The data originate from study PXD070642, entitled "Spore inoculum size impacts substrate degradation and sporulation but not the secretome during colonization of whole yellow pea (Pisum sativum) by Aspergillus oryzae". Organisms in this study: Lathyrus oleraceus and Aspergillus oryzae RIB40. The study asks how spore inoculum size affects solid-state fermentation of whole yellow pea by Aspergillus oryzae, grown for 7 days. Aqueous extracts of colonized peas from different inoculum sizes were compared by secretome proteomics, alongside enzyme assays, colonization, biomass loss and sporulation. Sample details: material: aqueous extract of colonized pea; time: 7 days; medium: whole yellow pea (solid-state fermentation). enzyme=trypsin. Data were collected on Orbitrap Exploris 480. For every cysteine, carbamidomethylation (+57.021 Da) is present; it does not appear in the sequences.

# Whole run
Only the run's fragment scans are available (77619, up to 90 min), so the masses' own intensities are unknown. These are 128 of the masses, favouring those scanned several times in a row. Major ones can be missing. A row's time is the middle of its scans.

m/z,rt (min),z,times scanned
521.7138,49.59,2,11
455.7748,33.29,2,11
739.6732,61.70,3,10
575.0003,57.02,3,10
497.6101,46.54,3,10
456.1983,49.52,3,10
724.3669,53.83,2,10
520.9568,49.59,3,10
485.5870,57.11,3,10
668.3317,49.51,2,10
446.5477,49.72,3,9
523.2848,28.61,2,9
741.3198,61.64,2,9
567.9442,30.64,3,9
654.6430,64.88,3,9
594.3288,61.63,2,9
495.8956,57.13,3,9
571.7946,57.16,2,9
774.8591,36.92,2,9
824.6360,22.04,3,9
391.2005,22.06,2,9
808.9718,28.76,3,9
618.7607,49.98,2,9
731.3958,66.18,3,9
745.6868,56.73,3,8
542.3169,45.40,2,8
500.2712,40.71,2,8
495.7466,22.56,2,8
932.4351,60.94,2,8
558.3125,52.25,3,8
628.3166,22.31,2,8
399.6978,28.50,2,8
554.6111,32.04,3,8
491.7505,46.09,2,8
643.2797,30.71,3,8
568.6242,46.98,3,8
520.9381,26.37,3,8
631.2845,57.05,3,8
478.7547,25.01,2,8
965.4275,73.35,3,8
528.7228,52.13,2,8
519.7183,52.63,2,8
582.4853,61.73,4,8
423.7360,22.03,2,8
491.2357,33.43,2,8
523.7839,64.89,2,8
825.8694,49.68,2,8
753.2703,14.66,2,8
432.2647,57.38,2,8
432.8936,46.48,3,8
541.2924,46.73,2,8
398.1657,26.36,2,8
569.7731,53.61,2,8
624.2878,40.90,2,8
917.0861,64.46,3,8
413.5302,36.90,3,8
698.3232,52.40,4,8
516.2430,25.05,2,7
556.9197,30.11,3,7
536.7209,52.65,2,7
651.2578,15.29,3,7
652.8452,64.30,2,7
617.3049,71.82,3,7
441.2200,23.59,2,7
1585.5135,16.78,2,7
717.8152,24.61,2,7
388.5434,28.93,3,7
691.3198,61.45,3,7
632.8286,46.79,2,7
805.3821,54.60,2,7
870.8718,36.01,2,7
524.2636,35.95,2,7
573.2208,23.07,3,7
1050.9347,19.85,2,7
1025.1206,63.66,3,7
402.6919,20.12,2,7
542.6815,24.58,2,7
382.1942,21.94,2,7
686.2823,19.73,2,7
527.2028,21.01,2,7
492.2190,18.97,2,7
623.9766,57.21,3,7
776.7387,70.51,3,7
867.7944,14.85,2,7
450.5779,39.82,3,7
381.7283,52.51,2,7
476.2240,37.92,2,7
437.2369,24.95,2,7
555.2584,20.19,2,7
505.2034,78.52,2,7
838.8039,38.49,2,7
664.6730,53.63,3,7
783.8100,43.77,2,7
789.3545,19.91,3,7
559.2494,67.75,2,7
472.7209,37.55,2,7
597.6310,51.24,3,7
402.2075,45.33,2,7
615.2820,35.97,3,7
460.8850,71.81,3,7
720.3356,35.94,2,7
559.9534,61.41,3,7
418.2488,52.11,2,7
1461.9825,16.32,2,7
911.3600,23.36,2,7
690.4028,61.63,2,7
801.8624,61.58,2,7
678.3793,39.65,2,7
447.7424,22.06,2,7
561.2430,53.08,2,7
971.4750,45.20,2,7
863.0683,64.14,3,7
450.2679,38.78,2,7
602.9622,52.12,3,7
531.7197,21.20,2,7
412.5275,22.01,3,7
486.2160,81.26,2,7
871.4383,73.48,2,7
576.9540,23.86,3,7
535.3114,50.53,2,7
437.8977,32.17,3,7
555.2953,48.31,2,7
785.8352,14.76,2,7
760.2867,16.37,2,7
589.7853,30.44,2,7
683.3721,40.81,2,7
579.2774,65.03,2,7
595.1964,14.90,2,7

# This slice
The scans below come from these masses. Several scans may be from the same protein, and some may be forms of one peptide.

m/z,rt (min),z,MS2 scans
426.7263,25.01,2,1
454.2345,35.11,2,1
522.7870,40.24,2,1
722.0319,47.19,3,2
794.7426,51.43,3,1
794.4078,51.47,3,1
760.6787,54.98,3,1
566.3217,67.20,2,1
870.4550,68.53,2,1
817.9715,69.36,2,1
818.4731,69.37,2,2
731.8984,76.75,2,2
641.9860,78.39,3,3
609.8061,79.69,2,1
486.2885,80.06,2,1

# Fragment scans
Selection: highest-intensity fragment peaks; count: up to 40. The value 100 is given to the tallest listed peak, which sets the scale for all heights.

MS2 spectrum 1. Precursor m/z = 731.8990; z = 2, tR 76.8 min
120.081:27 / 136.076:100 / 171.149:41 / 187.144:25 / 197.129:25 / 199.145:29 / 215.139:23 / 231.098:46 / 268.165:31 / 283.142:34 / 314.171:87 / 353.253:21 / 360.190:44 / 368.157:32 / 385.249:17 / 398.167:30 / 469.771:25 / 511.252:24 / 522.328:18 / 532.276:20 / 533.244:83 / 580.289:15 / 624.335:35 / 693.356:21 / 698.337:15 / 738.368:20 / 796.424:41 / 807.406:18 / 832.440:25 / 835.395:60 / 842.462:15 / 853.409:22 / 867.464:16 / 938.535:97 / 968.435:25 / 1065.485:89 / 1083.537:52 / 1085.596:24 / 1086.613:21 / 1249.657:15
Assignments: 120.081 [imm(F)], 136.076 [imm(Y)], 187.144 [a2], 197.129 [b2-H2O], 215.139 [b2], 360.190 [b3-H2O], 469.771 [y8 2+], 522.328 [y4], 693.356 [internal-PYGVYL], 938.535 [y8], 1085.596 [y9]
Peptide: ITYFPYGVYLVK
Confidence in the match: strong
From: DNA, SC023 (AO090023000365, Q2UHP3)

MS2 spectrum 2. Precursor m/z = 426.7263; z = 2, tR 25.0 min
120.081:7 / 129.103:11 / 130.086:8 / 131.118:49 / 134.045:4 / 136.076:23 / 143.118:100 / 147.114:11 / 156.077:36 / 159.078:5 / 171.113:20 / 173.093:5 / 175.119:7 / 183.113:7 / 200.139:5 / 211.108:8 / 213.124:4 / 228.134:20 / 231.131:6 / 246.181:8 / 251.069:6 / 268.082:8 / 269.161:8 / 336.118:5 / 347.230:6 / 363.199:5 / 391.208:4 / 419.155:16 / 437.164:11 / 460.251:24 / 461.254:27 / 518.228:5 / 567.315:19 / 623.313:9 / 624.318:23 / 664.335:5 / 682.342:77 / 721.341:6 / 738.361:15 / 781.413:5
Assignments: 129.103 [y1-H2O], 130.086 [y1-NH3], 136.076 [imm(Y)], 143.118 [a2], 147.114 [y1], 171.113 [b2], 246.181 [y2], 336.118 [internal-DGY], 347.230 [y3], 391.208 [y7 2+], 567.315 [y5], 664.335 [y6-H2O], 682.342 [y6], 781.413 [y7]
Peptide: AVDGYTVK
Confidence in the match: very strong
From: DNA, SC023 (AO090023000365, Q2UHP3)

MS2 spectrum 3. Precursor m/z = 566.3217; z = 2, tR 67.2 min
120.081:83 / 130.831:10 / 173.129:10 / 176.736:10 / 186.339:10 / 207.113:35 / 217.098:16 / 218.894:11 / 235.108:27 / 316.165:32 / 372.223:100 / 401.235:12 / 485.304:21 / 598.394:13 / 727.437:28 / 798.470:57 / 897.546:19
Assignments: 120.081 [imm(F)], 207.113 [a2], 217.098 [b2-H2O], 235.108 [b2], 316.165 [b3-H2O], 372.223 [y4], 485.304 [y5], 598.394 [y6], 727.437 [y7], 798.470 [y8], 897.546 [y9]
Peptide: FSVAEILPGAK
Confidence in the match: very strong
From: DNA, SC023 (AO090023000365, Q2UHP3)

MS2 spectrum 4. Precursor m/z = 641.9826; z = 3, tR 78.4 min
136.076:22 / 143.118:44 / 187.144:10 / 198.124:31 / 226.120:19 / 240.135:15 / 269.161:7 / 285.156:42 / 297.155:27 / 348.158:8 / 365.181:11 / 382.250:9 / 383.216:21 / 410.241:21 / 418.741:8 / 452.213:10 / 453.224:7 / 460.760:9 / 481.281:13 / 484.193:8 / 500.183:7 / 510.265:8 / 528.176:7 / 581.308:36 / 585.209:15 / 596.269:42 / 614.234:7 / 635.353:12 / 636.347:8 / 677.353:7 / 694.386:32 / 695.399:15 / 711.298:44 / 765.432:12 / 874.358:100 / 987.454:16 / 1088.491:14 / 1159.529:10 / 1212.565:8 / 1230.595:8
Assignments: no ion series assigned
Peptide: no reliable match

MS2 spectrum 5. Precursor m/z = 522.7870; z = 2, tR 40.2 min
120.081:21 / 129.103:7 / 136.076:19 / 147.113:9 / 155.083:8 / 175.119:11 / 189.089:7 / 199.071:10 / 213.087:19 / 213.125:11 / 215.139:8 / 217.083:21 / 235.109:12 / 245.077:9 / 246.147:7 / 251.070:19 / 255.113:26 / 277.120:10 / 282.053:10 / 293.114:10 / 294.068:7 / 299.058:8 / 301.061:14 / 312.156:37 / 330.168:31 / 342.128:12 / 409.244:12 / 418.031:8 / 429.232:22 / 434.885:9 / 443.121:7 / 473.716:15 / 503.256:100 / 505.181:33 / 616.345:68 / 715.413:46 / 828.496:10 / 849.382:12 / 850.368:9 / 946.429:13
Assignments: 175.119 [y1], 189.089 [a2], 199.071 [b2-H2O], 215.139 [internal-TL], 217.083 [b2], 312.156 [b3-H2O], 330.168 [b3], 429.232 [b4], 503.256 [y5], 616.345 [y6], 715.413 [y7], 828.496 [y8]
Peptide: DTLVIPSGSR
Confidence in the match: very strong
From: DNA, SC023 (AO090023000365, Q2UHP3)

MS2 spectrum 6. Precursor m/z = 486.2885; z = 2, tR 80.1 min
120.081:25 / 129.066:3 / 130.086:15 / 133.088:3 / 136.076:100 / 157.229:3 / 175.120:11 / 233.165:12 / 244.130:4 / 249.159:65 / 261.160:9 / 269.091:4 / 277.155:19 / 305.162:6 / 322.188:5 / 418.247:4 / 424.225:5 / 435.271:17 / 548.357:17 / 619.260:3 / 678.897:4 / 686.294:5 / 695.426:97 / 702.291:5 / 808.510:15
Assignments: 120.081 [imm(F)], 136.076 [imm(Y)], 175.120 [y1], 233.165 [internal-IF-CO], 249.159 [a2], 261.160 [internal-IF], 277.155 [b2], 305.162 [y2-NH3], 322.188 [y2], 418.247 [y3-NH3], 435.271 [y3], 695.426 [y5], 808.510 [y6]
Peptide: YIIFLFR
Confidence in the match: weak
Runners-up: YIFILFR - weak
From: Putative senescence-associated protein (ssa-1, Q9AVI3, Pisum sativum), if the peptide is right

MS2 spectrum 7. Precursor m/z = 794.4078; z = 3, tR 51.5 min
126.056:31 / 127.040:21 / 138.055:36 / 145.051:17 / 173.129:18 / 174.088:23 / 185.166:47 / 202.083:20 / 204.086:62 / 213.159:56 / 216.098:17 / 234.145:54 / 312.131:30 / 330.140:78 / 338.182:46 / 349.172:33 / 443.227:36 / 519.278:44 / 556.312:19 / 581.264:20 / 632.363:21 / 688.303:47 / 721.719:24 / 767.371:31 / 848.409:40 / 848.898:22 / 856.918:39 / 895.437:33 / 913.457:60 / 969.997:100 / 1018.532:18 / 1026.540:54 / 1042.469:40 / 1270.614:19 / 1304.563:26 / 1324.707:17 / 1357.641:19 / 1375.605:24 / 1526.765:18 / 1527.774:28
Assignments: 174.088 [a2], 202.083 [b2], 216.098 [internal-SQ], 234.145 [y2], 312.131 [b3-H2O], 330.140 [b3], 349.172 [y3], 443.227 [b4], 519.278 [y5], 556.312 [b5], 632.363 [y6], 848.409 [y16-NH3 2+], 856.918 [y16 2+], 913.457 [y17 2+], 969.997 [y18 2+], 1018.532 [y10], 1026.540 [y19 2+], 1270.614 [y12], 1357.641 [y13]
Peptide: NSQILIQNLSHDNSNAIAVDSK
Confidence in the match: very strong
From: DNA, SC023 (AO090023000365, Q2UHP3)
Likely also present: VLADFM(+15.99)QSVQDYR, charge 2, m/z 794.38; its peaks: 213.159 [b2], 338.182 [y2], 767.371 [y6], 1042.469 [y8], 1304.563 [y10], 1375.605 [y11]

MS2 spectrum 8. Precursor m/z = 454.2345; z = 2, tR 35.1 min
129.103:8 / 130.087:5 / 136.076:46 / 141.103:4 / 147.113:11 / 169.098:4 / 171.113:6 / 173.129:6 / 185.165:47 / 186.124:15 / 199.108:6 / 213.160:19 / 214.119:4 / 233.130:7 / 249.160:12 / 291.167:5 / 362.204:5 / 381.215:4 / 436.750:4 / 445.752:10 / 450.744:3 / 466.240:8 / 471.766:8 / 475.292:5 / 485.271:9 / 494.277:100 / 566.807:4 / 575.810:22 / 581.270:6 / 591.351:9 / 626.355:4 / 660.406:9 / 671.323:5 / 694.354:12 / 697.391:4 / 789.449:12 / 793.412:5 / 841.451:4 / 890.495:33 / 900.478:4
Assignments: 136.076 [imm(Y)], 186.124 [a2], 214.119 [b2], 466.240 [y4], 581.270 [y5], 694.354 [y6], 793.412 [y7]
Peptide: NVLDYGAR
Confidence in the match: moderate
From: DNA, SC023 (AO090023000365, Q2UHP3), if the peptide is right

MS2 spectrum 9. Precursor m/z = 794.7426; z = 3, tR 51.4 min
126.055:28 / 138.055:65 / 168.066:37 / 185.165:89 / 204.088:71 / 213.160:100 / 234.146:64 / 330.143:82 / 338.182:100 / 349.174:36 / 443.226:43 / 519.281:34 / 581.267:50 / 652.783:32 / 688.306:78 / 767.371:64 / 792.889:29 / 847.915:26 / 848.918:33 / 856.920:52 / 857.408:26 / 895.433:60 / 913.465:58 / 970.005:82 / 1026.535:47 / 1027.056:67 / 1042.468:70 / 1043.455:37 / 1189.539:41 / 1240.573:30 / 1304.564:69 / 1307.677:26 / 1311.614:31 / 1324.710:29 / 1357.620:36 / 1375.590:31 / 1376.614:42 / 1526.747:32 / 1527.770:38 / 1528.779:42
Assignments: 234.146 [y2], 330.143 [b3], 338.182 [internal-LSH], 349.174 [y3], 443.226 [b4], 519.281 [y5], 792.889 [y15 2+], 847.915 [y16-H2O 2+], 856.920 [y16 2+], 913.465 [y17 2+], 970.005 [y18 2+]
Peptide: NSQILIQNLSHDNSNAIAVDSK with an M+1 precursor
Confidence in the match: strong
From: DNA, SC023 (AO090023000365, Q2UHP3)

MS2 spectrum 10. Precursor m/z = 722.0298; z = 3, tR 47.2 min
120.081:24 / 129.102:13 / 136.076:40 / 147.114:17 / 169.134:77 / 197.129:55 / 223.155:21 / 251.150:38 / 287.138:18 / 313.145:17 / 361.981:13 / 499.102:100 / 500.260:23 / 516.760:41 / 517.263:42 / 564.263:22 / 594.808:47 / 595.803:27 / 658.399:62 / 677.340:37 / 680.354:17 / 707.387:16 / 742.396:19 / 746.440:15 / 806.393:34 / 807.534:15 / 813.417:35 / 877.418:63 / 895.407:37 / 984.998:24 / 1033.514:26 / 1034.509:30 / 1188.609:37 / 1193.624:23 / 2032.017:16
Assignments: 169.134 [a2], 197.129 [b2], 500.260 [y4-CH4SO], 516.760 [b10 2+], 517.263 [y9 2+], 564.263 [y4], 594.808 [b12 2+], 677.340 [y5], 806.393 [y6], 877.418 [y7], 1033.514 [y9], 1034.509 [y9 isotope], 1188.609 [b12]
Peptide: PVVQIGHEGDVGVAEIQNM(+15.99)R
Confidence in the match: strong
From: DNA, SC023 (AO090023000365, Q2UHP3)

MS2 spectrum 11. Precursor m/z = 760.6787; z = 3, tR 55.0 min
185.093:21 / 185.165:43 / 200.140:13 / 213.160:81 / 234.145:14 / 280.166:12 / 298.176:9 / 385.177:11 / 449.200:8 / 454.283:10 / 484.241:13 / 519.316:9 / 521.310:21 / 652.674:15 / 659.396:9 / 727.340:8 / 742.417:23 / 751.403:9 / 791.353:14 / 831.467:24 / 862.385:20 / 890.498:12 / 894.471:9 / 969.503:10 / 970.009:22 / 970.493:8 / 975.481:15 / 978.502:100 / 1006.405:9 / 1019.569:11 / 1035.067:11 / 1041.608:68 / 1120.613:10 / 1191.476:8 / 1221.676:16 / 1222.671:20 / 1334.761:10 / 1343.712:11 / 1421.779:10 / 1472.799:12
Assignments: 791.353 [y7], 862.385 [y8], 975.481 [y9], 1006.405 [b11], 1191.476 [b13]
Peptide: GDGSTDDSASLNAILANNAANCK with an M+1 precursor
Confidence in the match: weak
From: DNA, SC023 (AO090023000365, Q2UHP3), if the peptide is right

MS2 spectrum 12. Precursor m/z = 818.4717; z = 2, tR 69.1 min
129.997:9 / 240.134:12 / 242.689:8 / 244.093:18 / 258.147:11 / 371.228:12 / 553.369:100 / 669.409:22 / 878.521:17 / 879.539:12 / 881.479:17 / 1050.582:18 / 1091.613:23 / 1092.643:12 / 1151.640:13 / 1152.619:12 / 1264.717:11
Assignments: 240.134 [b3-H2O], 258.147 [b3], 371.228 [b4], 553.369 [y5], 878.521 [y8], 1050.582 [y10], 1151.640 [y11], 1264.717 [y12]
Peptide: VGTIITGDPLDPPVLK with an M+1 precursor
Confidence in the match: strong
From: DNA, SC023 (AO090023000365, Q2UHP3)

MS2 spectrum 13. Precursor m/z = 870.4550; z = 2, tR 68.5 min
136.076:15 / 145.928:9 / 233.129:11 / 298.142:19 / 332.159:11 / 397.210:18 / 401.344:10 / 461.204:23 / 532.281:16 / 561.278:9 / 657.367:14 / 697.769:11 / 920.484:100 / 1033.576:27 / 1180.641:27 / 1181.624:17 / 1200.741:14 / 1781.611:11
Assignments: 136.076 [imm(Y)], 233.129 [a2], 298.142 [internal-PAE], 332.159 [b3], 397.210 [internal-PAEV], 461.204 [b4], 657.367 [internal-PAEVFL], 920.484 [y9], 1033.576 [y10], 1180.641 [y11]
Peptide: YPAEVFLPGGTYQLGK
Confidence in the match: strong
From: DNA, SC023 (AO090023000365, Q2UHP3)

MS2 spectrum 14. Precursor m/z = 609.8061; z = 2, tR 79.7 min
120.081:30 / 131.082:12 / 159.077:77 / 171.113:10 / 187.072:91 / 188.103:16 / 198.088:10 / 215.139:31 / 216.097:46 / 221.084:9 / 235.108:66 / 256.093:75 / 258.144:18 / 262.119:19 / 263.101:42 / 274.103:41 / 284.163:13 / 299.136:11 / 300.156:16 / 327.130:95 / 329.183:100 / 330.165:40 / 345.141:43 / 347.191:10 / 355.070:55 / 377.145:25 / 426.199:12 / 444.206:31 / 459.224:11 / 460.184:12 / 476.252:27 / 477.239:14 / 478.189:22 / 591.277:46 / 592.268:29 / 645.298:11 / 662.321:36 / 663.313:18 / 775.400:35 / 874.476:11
Assignments: 131.082 [a2], 159.077 [b2], 188.103 [a3], 198.088 [b3-H2O], 216.097 [b3], 327.130 [b4-H2O], 330.165 [internal-ISE], 345.141 [b4], 426.199 [b5-H2O], 444.206 [b5], 645.298 [y5-NH3], 662.321 [y5], 775.400 [y6], 874.476 [y7]
Peptide: GTGEVISERDR
Confidence in the match: very strong
From: Chaperone protein dnaJ A6 (KIW84_046375, A0A9D5AVG6, Pisum sativum)

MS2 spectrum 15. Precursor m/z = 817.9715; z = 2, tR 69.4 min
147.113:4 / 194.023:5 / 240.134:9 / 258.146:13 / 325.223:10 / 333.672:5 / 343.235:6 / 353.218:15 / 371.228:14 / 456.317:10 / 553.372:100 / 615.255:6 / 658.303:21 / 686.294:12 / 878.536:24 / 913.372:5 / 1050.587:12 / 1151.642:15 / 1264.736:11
Assignments: 147.113 [y1], 240.134 [b3-H2O], 258.146 [b3], 343.235 [a4], 353.218 [b4-H2O], 371.228 [b4], 456.317 [y4], 553.372 [y5], 878.536 [y8], 1050.587 [y10], 1151.642 [y11], 1264.736 [y12]
Peptide: VGTIITGDPLDPPVLK
Confidence in the match: very strong
From: DNA, SC023 (AO090023000365, Q2UHP3)

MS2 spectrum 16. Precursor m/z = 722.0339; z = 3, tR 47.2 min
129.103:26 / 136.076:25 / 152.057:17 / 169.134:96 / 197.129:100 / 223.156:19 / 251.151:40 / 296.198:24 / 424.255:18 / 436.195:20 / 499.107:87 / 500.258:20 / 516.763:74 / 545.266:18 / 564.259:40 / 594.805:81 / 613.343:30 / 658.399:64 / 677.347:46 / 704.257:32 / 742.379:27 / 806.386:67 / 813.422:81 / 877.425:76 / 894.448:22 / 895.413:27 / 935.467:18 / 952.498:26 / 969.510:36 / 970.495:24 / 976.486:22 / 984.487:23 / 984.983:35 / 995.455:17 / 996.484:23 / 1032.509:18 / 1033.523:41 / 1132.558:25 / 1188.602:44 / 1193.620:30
Same precursor as scan 10 and at about the same time. Recurring here: that scan's b10 2+, b12, b12 2+, y4, y5, y6, y7 and y9.
Assignments: 169.134 [a2], 197.129 [b2], 296.198 [b3], 424.255 [b4], 436.195 [y3], 500.258 [y4-CH4SO], 516.763 [b10 2+], 564.259 [y4], 594.805 [b12 2+], 613.343 [y5-CH4SO], 677.347 [y5], 806.386 [y6], 813.422 [y7-CH4SO], 877.425 [y7], 969.510 [y9-CH4SO], 976.486 [y8], 984.487 [y18 2+], 984.983 [y18 2+ isotope], 1032.509 [b10], 1033.523 [y9], 1132.558 [y10], 1188.602 [b12]
Peptide: PVVQIGHEGDVGVAEIQNM(+15.99)R
Confidence in the match: very strong
From: DNA, SC023 (AO090023000365, Q2UHP3)

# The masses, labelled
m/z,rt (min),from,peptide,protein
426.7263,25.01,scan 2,AVDGYTVK,"DNA, SC023 (Q2UHP3)"
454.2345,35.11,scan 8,NVLDYGAR (uncertain),"DNA, SC023 (Q2UHP3), if the peptide is right"
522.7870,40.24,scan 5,DTLVIPSGSR,"DNA, SC023 (Q2UHP3)"
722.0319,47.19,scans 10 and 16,PVVQIGHEGDVGVAEIQNM(+15.99)R,"DNA, SC023 (Q2UHP3)"
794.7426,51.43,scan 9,NSQILIQNLSHDNSNAIAVDSK with an M+1 precursor,"DNA, SC023 (Q2UHP3)"
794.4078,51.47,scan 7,NSQILIQNLSHDNSNAIAVDSK,"DNA, SC023 (Q2UHP3)"
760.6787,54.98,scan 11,GDGSTDDSASLNAILANNAANCK with an M+1 precursor (uncertain),"DNA, SC023 (Q2UHP3), if the peptide is right"
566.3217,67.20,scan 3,FSVAEILPGAK,"DNA, SC023 (Q2UHP3)"
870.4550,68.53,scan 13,YPAEVFLPGGTYQLGK,"DNA, SC023 (Q2UHP3)"
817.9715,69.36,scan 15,VGTIITGDPLDPPVLK,"DNA, SC023 (Q2UHP3)"
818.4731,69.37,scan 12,VGTIITGDPLDPPVLK with an M+1 precursor,"DNA, SC023 (Q2UHP3)"
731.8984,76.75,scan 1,ITYFPYGVYLVK,"DNA, SC023 (Q2UHP3)"
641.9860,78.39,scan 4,no label,-
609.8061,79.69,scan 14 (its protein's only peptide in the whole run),GTGEVISERDR,Chaperone protein dnaJ A6 (A0A9D5AVG6) (rests on one peptide)
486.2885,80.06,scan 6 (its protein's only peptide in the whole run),YIIFLFR (uncertain),"ssa-1, if the peptide is right (rests on one peptide)"

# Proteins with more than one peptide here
- Scans 1, 2, 3, 5, 7, 9, 10, 12, 13, 15 and 16: 8 peptides of DNA, SC023 (AO090023000365, Q2UHP3). These scans cover residues 142-157, 163-178, 355-376, 441-448, 472-493 and 517-547 of its 809 residues. Scans 8 and 11 may belong here too.